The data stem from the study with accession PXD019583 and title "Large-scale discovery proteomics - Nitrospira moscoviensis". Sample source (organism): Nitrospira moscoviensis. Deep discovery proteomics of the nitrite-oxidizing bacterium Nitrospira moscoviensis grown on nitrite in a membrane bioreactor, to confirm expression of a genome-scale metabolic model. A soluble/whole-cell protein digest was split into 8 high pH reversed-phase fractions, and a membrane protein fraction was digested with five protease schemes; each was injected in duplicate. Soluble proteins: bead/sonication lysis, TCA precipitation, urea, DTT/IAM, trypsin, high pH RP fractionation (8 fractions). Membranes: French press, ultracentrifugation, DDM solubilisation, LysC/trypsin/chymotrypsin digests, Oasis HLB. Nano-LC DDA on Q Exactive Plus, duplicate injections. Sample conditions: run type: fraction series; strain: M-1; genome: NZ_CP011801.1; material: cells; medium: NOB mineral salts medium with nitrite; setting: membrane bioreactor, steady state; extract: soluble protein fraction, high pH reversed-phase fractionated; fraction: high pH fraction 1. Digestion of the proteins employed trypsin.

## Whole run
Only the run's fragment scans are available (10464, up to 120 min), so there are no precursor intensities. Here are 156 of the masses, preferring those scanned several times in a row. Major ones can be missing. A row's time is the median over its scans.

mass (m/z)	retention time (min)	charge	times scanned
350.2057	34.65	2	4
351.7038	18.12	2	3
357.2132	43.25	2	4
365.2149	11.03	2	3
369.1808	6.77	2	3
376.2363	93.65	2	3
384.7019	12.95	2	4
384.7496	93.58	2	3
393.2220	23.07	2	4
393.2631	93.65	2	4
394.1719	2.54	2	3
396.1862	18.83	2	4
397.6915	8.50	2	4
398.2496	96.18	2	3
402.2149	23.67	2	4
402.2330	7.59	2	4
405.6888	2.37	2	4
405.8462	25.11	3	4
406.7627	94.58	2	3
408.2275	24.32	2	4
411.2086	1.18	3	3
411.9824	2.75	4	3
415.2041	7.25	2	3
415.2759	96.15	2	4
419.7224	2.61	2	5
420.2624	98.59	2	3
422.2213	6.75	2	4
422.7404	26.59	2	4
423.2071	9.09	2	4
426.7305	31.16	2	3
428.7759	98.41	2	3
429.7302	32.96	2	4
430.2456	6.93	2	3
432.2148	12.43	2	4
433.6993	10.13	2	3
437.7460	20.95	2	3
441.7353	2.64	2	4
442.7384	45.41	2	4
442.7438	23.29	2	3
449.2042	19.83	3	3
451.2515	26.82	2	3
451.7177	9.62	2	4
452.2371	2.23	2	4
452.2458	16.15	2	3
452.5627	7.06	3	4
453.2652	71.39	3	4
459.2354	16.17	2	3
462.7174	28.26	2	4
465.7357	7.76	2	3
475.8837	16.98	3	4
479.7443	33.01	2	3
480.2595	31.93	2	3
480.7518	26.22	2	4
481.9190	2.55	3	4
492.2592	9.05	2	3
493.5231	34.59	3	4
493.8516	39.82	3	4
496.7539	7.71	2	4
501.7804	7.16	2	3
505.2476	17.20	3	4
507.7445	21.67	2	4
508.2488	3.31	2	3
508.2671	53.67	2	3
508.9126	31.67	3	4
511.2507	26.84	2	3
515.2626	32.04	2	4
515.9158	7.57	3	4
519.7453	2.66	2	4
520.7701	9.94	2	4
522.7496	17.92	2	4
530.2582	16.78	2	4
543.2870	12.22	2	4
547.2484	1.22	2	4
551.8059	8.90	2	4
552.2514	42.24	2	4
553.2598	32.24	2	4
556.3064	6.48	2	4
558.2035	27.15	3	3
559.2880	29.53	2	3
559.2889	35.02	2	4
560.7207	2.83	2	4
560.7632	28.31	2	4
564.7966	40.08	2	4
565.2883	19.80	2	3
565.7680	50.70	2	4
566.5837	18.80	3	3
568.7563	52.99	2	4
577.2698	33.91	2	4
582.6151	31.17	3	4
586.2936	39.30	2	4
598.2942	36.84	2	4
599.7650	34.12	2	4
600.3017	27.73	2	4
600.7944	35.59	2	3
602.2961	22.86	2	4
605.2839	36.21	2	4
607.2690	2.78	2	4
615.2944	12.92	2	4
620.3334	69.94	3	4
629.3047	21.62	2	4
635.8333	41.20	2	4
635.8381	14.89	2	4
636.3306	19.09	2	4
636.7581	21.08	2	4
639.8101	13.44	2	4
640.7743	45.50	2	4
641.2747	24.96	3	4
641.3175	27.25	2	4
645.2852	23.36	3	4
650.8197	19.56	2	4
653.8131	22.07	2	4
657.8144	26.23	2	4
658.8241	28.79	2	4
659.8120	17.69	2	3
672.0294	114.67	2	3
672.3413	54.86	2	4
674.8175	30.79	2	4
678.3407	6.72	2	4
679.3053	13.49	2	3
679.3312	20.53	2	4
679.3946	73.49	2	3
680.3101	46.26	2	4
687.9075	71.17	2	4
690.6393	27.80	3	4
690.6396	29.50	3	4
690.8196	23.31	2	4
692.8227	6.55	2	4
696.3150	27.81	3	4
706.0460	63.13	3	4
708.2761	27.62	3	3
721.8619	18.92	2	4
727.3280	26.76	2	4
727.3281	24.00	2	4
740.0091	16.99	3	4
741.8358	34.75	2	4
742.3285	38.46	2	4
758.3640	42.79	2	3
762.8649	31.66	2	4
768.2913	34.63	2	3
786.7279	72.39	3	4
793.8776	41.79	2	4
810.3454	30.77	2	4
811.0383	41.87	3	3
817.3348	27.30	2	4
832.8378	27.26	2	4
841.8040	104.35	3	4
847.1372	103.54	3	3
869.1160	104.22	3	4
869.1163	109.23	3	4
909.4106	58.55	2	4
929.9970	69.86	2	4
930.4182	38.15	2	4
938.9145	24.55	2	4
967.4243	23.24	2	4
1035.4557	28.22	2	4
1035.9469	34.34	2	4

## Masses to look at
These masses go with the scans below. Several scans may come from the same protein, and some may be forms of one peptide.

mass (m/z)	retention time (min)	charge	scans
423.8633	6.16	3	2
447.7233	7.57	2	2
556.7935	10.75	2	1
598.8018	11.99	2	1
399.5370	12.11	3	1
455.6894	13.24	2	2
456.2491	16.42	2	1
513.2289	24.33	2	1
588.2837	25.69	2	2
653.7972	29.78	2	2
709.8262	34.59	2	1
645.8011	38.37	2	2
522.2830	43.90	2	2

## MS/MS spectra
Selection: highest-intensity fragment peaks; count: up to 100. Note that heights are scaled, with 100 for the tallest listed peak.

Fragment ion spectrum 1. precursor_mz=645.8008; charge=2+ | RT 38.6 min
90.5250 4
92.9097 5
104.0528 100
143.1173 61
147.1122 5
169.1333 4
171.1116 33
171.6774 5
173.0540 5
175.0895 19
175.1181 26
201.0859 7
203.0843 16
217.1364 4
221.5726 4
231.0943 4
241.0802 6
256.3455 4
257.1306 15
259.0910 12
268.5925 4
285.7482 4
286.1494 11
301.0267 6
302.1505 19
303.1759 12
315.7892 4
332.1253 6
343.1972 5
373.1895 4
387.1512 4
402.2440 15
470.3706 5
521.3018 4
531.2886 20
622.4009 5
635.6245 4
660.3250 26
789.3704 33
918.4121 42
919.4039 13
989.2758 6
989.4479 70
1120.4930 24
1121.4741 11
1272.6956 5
Best hit: GIMAEEEEVQR, 0.99
Protein: Uncharacterized protein (NITMOv2_3166, A0A0K2GF28)
Peak assignments: 175.1181 -> y1+; 303.1759 -> y2+; 402.2440 -> y3+; 531.2886 -> y4+; 660.3250 -> y5+; 789.3704 -> y6+; 918.4121 -> y7+; 989.4479 -> y8+; 1120.4930 -> y9+; 171.1116 -> b2+; 302.1505 -> b3+; 373.1895 -> b4+; 286.1494 -> y2-NH3+; 143.1173 -> a2+; 175.0895 -> int(MA-CO); 201.0859 -> int(AE); 203.0843 -> int(MA); 231.0943 -> int(EE-CO); 241.0802 -> int(EE-H2O); 259.0910 -> int(EE); 332.1253 -> int(MAE); 104.0528 -> immonium M

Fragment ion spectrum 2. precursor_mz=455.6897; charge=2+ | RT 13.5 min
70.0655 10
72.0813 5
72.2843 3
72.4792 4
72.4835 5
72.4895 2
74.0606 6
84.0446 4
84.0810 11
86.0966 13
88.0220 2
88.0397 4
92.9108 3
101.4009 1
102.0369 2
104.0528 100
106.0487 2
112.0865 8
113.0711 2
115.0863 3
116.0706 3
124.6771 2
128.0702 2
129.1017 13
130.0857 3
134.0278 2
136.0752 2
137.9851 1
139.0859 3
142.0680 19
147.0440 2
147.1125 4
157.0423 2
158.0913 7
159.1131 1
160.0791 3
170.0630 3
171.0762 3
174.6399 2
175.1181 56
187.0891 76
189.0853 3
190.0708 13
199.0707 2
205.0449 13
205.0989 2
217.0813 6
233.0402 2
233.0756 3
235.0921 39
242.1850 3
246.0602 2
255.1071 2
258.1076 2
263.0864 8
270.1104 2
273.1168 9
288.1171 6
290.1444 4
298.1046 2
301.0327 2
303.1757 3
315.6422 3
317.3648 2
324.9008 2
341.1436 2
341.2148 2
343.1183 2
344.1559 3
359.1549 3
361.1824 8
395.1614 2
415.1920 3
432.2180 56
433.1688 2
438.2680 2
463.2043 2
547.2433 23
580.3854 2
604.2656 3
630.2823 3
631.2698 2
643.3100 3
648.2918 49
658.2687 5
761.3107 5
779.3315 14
Best hit: MMTDAADR, 0.99
Protein: Putative Response regulator with HD domain (NITMOv2_1447, A0A0K2GAG8)
Peak assignments: 175.1181 -> y1+; 290.1444 -> y2+; 361.1824 -> y3+; 432.2180 -> y4+; 547.2433 -> y5+; 648.2918 -> y6+; 779.3315 -> y7+; 263.0864 -> b2+; 158.0913 -> y1-NH3+; 273.1168 -> y2-NH3+; 344.1559 -> y3-NH3+; 415.1920 -> y4-NH3+; 630.2823 -> y6-H2O+; 631.2698 -> y6-NH3+; 315.6422 -> y6-H2O++; 235.0921 -> a2+; 189.0853 -> int(TD-CO); 199.0707 -> int(TD-H2O); 217.0813 -> int(TD); 258.1076 -> int(DAA); 288.1171 -> int(TDA); 359.1549 -> int(TDAA); 74.0606 -> immonium T; 88.0397 -> immonium D; 104.0528 -> immonium M; 112.0865 -> immonium R-NH3

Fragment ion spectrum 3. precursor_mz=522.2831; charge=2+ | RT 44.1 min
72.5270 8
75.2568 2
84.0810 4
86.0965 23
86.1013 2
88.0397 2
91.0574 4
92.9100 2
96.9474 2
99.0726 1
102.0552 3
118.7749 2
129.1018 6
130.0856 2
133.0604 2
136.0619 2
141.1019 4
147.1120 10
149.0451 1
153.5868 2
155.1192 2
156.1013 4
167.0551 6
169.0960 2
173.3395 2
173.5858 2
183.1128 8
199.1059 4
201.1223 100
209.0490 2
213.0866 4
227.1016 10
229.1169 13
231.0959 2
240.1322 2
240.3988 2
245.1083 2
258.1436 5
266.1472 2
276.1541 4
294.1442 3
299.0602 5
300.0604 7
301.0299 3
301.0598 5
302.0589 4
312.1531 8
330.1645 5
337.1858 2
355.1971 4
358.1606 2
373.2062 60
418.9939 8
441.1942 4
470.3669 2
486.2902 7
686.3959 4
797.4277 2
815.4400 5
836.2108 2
Best hit: DIETVIPEK, 0.99
Protein: Rhodanese-like protein (NITMOv2_1688, A0A0K2GAY3)
Peak assignments: 147.1120 -> y1+; 276.1541 -> y2+; 373.2062 -> y3+; 486.2902 -> y4+; 815.4400 -> y7+; 229.1169 -> b2+; 358.1606 -> b3+; 129.1018 -> y1-H2O+; 130.0856 -> y1-NH3+; 258.1436 -> y2-H2O+; 355.1971 -> y3-H2O+; 441.1942 -> b4-H2O+; 88.0397 -> a1+; 201.1223 -> a2+; 330.1645 -> a3+; 199.1059 -> int(PE-CO); 213.0866 -> int(ET-H2O); 227.1016 -> int(PE); 231.0959 -> int(ET); 84.0810 -> immonium K-NH3; 86.0965 -> immonium L/I; 102.0552 -> immonium E

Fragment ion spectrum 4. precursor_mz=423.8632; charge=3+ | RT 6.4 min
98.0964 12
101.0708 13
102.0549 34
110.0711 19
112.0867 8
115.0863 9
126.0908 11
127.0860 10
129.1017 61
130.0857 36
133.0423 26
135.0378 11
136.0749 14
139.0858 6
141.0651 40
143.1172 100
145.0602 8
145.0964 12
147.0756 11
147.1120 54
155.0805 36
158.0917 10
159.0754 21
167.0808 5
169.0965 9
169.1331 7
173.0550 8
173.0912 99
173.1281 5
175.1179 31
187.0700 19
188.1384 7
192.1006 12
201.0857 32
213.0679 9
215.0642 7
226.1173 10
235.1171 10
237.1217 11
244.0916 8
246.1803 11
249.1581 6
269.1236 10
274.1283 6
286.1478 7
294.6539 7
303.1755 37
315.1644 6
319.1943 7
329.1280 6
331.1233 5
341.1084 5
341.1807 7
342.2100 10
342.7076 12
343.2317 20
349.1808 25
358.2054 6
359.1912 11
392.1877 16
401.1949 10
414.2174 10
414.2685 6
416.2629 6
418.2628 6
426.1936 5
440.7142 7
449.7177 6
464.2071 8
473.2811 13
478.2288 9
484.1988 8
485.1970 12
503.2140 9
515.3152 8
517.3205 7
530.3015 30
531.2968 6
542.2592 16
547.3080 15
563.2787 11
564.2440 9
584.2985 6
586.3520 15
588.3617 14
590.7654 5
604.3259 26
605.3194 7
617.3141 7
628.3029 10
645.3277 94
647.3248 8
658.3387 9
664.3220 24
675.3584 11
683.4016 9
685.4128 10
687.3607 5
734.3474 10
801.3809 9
Best hit: ADGAGPHTVDSSR, 0.99
Protein: Heme-binding protein (NITMOv2_0998, A0A0K2G927)
Peak assignments: 175.1179 -> y1+; 349.1808 -> y3+; 464.2071 -> y4+; 563.2787 -> y5+; 664.3220 -> y6+; 801.3809 -> y7+; 401.1949 -> y7++; 449.7177 -> y8++; 478.2288 -> y9++; 542.2592 -> y11++; 187.0700 -> b2+; 244.0916 -> b3+; 158.0917 -> y1-NH3+; 392.1877 -> y7-H2O++; 440.7142 -> y8-H2O++; 590.7654 -> y12-H2O++; 159.0754 -> a2+; 110.0711 -> immonium H; 112.0867 -> immonium R-NH3

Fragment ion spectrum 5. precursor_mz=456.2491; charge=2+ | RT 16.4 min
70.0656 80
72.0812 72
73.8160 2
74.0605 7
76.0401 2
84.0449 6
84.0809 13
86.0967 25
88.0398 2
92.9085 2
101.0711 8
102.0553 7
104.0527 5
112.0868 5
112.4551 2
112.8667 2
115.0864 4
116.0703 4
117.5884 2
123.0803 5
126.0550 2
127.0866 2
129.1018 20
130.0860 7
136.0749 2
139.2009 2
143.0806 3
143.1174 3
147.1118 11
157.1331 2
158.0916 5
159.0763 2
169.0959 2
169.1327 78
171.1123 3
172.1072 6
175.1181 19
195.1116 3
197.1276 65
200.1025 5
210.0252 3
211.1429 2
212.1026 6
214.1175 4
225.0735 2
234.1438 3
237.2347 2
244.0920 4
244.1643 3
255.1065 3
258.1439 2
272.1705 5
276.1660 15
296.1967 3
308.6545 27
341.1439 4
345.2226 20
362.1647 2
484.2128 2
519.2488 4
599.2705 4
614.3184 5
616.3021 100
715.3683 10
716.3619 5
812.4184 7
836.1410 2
Best hit: VPVPNETR, 0.99
Protein: DNA ligase (ligA, A0A0K2GCN1)
Peak assignments: 175.1181 -> y1+; 276.1660 -> y2+; 519.2488 -> y4+; 616.3021 -> y5+; 308.6545 -> y5++; 715.3683 -> y6+; 812.4184 -> y7+; 197.1276 -> b2+; 296.1967 -> b3+; 158.0916 -> y1-NH3+; 599.2705 -> y5-NH3+; 169.1327 -> a2+; 212.1026 -> int(PN); 244.0920 -> int(NE); 341.1439 -> int(PNE); 70.0656 -> immonium P; 72.0812 -> immonium V; 74.0605 -> immonium T; 84.0449 -> immonium E-H2O; 102.0553 -> immonium E; 112.0868 -> immonium R-NH3

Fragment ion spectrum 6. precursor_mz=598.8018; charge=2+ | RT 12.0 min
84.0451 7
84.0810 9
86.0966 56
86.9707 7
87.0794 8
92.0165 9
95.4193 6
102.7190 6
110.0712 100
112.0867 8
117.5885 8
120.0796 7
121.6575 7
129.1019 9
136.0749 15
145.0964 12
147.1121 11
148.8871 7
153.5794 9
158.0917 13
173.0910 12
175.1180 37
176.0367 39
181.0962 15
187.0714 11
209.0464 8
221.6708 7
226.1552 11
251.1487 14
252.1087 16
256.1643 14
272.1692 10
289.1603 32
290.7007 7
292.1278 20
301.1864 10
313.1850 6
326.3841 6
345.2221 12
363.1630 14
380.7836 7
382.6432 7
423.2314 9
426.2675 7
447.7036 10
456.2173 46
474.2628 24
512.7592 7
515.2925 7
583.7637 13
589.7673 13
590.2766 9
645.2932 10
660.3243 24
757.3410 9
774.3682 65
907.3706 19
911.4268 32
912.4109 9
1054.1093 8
Best hit: ATLHNADEVAR, 0.99
Protein: DNA ligase (ligA, A0A0K2GCN1)
Peak assignments: 175.1180 -> y1+; 345.2221 -> y3+; 474.2628 -> y4+; 660.3243 -> y6+; 774.3682 -> y7+; 911.4268 -> y8+; 456.2173 -> y8++; 512.7592 -> y9++; 173.0910 -> b2+; 423.2314 -> b4+; 158.0917 -> y1-NH3+; 757.3410 -> y7-NH3+; 447.7036 -> y8-NH3++; 145.0964 -> a2+; 187.0714 -> int(AD); 251.1487 -> int(LH); 252.1087 -> int(HN); 84.0451 -> immonium E-H2O; 86.0966 -> immonium L/I; 110.0712 -> immonium H; 112.0867 -> immonium R-NH3

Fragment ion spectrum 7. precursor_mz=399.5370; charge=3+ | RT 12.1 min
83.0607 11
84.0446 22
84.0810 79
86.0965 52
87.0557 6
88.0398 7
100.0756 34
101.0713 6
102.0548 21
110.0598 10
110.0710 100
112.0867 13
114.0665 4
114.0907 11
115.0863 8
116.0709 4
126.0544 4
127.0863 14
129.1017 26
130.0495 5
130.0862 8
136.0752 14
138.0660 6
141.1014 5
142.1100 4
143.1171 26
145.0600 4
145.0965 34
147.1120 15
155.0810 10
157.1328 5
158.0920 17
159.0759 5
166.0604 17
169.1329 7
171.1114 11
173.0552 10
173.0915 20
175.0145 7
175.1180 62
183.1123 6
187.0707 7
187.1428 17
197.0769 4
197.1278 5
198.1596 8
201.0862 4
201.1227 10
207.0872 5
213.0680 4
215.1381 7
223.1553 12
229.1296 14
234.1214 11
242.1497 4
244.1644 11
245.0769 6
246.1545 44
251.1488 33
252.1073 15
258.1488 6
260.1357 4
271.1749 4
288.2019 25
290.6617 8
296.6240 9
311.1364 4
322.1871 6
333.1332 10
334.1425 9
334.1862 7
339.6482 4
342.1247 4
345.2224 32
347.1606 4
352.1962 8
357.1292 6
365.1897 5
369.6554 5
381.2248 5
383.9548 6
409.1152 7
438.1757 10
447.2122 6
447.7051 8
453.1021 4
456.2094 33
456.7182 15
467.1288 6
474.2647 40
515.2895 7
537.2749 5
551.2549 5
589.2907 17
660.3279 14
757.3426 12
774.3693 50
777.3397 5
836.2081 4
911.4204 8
Same neutral mass as scan 6, at another charge and at about the same time. Shared peaks include that scan's b2+, y1+, y3+, y4+, y6+, y7+ and y8+.
Best hit: ATLHNADEVAR, 0.99
Protein: DNA ligase (ligA, A0A0K2GCN1)
Peak assignments: 175.1180 -> y1+; 246.1545 -> y2+; 345.2224 -> y3+; 474.2647 -> y4+; 589.2907 -> y5+; 660.3279 -> y6+; 774.3693 -> y7+; 911.4204 -> y8+; 173.0915 -> b2+; 537.2749 -> b5+; 158.0920 -> y1-NH3+; 229.1296 -> y2-NH3+; 757.3426 -> y7-NH3+; 447.2122 -> y8-H2O++; 447.7051 -> y8-NH3++; 155.0810 -> b2-H2O+; 260.1357 -> b5-H2O++; 145.0965 -> a2+; 334.1862 -> int(TLH-H2O); 352.1962 -> int(TLH); 365.1897 -> int(LHN); 84.0446 -> immonium E-H2O; 86.0965 -> immonium L/I; 87.0557 -> immonium N; 88.0398 -> immonium D; 102.0548 -> immonium E; 110.0710 -> immonium H; 112.0867 -> immonium R-NH3

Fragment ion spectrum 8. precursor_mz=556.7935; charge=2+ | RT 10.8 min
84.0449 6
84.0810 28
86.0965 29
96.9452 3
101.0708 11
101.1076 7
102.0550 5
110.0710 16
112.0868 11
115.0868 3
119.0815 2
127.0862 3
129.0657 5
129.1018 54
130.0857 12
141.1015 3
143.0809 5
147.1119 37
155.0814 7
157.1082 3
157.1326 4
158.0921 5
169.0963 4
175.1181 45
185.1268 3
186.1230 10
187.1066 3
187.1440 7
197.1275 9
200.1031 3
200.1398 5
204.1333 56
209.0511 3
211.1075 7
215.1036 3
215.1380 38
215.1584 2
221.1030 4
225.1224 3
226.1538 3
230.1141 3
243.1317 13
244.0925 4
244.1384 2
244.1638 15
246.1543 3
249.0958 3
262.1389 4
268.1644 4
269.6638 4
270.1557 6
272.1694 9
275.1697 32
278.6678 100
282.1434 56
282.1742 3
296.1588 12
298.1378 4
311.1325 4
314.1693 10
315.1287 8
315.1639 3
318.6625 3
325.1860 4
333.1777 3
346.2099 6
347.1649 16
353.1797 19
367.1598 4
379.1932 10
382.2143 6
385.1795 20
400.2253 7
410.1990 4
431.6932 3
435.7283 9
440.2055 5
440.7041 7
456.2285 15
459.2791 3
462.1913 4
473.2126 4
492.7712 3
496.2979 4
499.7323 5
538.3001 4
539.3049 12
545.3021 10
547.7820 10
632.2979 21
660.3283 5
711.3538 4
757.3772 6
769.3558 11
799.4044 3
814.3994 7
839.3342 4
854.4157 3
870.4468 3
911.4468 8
Best hit: KAPGPDAEVAR isolated at M+2, 0.80
Protein: DNA 3'-5' helicase (NITMOv2_2264, A0A0K2GCJ6), if the peptide is right
Peak assignments: 175.1181 -> y1+; 246.1543 -> y2+; 545.3021 -> y5+; 660.3283 -> y6+; 757.3772 -> y7+; 379.1932 -> y7++; 814.3994 -> y8+; 911.4468 -> y9+; 456.2285 -> y9++; 200.1398 -> b2+; 157.1082 -> y1-H2O+; 158.0921 -> y1-NH3+; 101.1076 -> a1+; 84.0449 -> immonium E-H2O; 84.0810 -> immonium K-NH3; 102.0550 -> immonium E; 112.0868 -> immonium R-NH3

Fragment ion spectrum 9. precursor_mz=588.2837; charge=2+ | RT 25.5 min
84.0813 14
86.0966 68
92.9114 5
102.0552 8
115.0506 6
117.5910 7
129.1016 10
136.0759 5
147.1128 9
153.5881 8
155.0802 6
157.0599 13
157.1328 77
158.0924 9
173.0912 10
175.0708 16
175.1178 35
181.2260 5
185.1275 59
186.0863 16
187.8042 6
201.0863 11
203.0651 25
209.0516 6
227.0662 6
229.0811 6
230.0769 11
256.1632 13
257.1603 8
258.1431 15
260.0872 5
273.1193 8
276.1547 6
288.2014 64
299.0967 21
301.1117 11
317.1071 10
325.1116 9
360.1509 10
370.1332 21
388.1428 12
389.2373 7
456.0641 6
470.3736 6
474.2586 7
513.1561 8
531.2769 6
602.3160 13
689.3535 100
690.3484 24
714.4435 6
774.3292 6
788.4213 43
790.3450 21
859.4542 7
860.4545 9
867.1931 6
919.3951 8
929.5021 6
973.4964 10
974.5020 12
Best hit: SDGGAVSAQDLR, 0.99
Protein: DNA 3'-5' helicase (NITMOv2_2264, A0A0K2GCJ6)
Peak assignments: 175.1178 -> y1+; 288.2014 -> y2+; 602.3160 -> y5+; 689.3535 -> y6+; 788.4213 -> y7+; 859.4542 -> y8+; 973.4964 -> y10+; 203.0651 -> b2+; 260.0872 -> b3+; 317.1071 -> b4+; 388.1428 -> b5+; 158.0924 -> y1-NH3+; 299.0967 -> b4-H2O+; 370.1332 -> b5-H2O+; 175.0708 -> a2+; 360.1509 -> a5+; 115.0506 -> int(GG); 186.0863 -> int(GGA); 230.0769 -> int(DGG); 258.1431 -> int(AVS); 301.1117 -> int(DGGA); 86.0966 -> immonium L/I

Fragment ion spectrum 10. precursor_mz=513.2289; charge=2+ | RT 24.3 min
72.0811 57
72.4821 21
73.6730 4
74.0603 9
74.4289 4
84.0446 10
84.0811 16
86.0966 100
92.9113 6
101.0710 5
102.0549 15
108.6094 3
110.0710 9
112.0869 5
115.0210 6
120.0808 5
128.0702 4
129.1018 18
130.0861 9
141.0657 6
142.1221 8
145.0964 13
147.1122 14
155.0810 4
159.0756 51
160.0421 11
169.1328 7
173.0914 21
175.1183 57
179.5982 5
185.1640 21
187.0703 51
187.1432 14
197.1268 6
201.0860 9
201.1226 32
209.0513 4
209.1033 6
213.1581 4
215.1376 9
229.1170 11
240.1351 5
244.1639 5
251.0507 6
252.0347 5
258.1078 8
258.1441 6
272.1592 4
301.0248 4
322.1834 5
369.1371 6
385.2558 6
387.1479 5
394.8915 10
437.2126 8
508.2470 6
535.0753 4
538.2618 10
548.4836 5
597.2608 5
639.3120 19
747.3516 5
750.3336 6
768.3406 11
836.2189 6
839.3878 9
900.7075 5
Best hit: DAAETTFDR, 0.99
Protein: DNA 3'-5' helicase (NITMOv2_2264, A0A0K2GCJ6)
Peak assignments: 175.1183 -> y1+; 437.2126 -> y3+; 538.2618 -> y4+; 639.3120 -> y5+; 768.3406 -> y6+; 839.3878 -> y7+; 187.0703 -> b2+; 258.1078 -> b3+; 387.1479 -> b4+; 750.3336 -> y6-H2O+; 369.1371 -> b4-H2O+; 159.0756 -> a2+; 74.0603 -> immonium T; 84.0446 -> immonium E-H2O; 102.0549 -> immonium E; 112.0869 -> immonium R-NH3; 120.0808 -> immonium F

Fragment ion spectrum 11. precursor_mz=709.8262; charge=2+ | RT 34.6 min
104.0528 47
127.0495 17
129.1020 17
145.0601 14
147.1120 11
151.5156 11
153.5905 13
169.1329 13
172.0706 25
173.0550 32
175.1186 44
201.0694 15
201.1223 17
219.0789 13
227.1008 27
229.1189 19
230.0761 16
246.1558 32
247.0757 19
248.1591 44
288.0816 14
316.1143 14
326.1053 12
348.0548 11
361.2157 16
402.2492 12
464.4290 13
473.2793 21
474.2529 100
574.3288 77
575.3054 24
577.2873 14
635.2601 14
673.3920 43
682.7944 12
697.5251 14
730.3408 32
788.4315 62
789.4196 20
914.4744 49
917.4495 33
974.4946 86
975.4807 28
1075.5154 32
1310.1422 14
Best hit: GDGNTGEDVTANLR, 0.99
Protein: DNA ligase (ligA, A0A0K2GCN1)
Peak assignments: 175.1186 -> y1+; 402.2492 -> y3+; 473.2793 -> y4+; 574.3288 -> y5+; 673.3920 -> y6+; 788.4315 -> y7+; 974.4946 -> y9+; 173.0550 -> b2+; 230.0761 -> b3+; 326.1053 -> b4-H2O+; 145.0601 -> a2+

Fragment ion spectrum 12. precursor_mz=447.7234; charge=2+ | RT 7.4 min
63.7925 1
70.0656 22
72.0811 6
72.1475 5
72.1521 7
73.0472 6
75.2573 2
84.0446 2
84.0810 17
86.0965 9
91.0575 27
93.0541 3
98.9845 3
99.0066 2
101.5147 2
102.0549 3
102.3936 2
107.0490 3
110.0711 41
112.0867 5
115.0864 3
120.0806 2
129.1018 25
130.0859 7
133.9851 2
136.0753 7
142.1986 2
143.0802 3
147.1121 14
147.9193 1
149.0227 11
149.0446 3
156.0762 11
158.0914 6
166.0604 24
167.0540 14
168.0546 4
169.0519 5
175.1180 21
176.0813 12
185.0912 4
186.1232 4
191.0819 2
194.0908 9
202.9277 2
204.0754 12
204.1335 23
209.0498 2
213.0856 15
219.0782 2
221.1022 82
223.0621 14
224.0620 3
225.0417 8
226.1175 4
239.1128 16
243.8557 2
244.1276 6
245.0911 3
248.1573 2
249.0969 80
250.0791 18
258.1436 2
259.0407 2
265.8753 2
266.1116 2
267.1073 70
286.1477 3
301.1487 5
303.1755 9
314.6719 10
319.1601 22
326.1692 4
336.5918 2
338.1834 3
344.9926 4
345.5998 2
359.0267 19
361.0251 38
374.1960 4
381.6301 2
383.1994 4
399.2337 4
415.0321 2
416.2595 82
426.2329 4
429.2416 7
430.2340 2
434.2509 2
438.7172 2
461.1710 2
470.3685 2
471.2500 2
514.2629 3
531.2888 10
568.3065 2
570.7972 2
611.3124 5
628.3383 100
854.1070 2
Best hit: EHPDIGAR, 0.99
Protein: Putative Response regulator with HD domain (NITMOv2_1447, A0A0K2GAG8)
Peak assignments: 175.1180 -> y1+; 303.1755 -> y3+; 416.2595 -> y4+; 531.2888 -> y5+; 628.3383 -> y6+; 314.6719 -> y6++; 383.1994 -> y7++; 267.1073 -> b2+; 158.0914 -> y1-NH3+; 286.1477 -> y3-NH3+; 399.2337 -> y4-NH3+; 514.2629 -> y5-NH3+; 611.3124 -> y6-NH3+; 374.1960 -> y7-H2O++; 249.0969 -> b2-H2O+; 461.1710 -> b4-H2O+; 102.0549 -> a1+; 239.1128 -> a2+; 438.7172 -> parent-H2O++; 185.0912 -> int(PD-CO); 213.0856 -> int(PD); 326.1692 -> int(PDI); 70.0656 -> immonium P; 84.0446 -> immonium E-H2O; 86.0965 -> immonium L/I; 110.0711 -> immonium H; 112.0867 -> immonium R-NH3

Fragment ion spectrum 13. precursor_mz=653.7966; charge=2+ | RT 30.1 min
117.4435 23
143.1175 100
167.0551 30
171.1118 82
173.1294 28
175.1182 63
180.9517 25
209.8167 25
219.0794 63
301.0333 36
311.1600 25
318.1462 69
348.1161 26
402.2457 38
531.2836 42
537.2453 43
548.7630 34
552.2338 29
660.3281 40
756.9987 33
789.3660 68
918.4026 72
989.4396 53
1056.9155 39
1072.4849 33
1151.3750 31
Compared with scan 1, the neutral mass is about 15.99 Da heavier. Recurring here: that scan's b2+, y1+, y3+, y4+, y5+, y6+, y7+ and y8+. Moved by the same mass: scan 1's b3+ to 318.1462.
Best hit: GIM[Oxidation]AEEEEVQR, 0.99
Protein: Uncharacterized protein (NITMOv2_3166, A0A0K2GF28)
Peak assignments: 175.1182 -> y1+; 402.2457 -> y3+; 531.2836 -> y4+; 660.3281 -> y5+; 789.3660 -> y6+; 918.4026 -> y7+; 989.4396 -> y8+; 171.1118 -> b2+; 318.1462 -> b3+; 1072.4849 -> y9-CH4SO+; 143.1175 -> a2+; 219.0794 -> int(M[Oxidation]A)

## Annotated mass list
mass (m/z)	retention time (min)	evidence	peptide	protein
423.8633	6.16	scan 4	ADGAGPHTVDSSR	Heme-binding protein (A0A0K2G927)
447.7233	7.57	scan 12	EHPDIGAR	Putative Response regulator with HD domain (A0A0K2GAG8)
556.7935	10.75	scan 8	KAPGPDAEVAR isolated at M+2 (uncertain)	DNA 3'-5' helicase (A0A0K2GCJ6), if the peptide is right
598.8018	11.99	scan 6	ATLHNADEVAR	ligA
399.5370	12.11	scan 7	ATLHNADEVAR	ligA
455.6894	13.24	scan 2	MMTDAADR	Putative Response regulator with HD domain (A0A0K2GAG8)
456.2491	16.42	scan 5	VPVPNETR	ligA
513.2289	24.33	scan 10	DAAETTFDR	DNA 3'-5' helicase (A0A0K2GCJ6)
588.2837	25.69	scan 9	SDGGAVSAQDLR	DNA 3'-5' helicase (A0A0K2GCJ6)
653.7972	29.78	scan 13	GIM[Oxidation]AEEEEVQR	Uncharacterized protein (A0A0K2GF28)
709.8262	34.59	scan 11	GDGNTGEDVTANLR	ligA
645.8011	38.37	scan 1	GIMAEEEEVQR	Uncharacterized protein (A0A0K2GF28)
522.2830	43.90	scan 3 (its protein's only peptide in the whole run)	DIETVIPEK	Rhodanese-like protein (A0A0K2GAY3) (rests on one peptide)

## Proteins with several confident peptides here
- Scans 2 and 12: 2 peptides of Putative Response regulator with HD domain (NITMOv2_1447, A0A0K2GAG8). These scans cover residues 1-8 and 260-267 of its 380 residues.
- Scans 5, 6, 7 and 11: 3 peptides of DNA ligase (ligA, A0A0K2GCN1). These scans cover residues 171-184, 390-400 and 425-432 of its 707 residues.
- Scans 9 and 10: 2 peptides of DNA 3'-5' helicase (NITMOv2_2264, A0A0K2GCJ6). These scans cover residues 14-22 and 92-103 of its 1123 residues. Scan 8 may belong here too.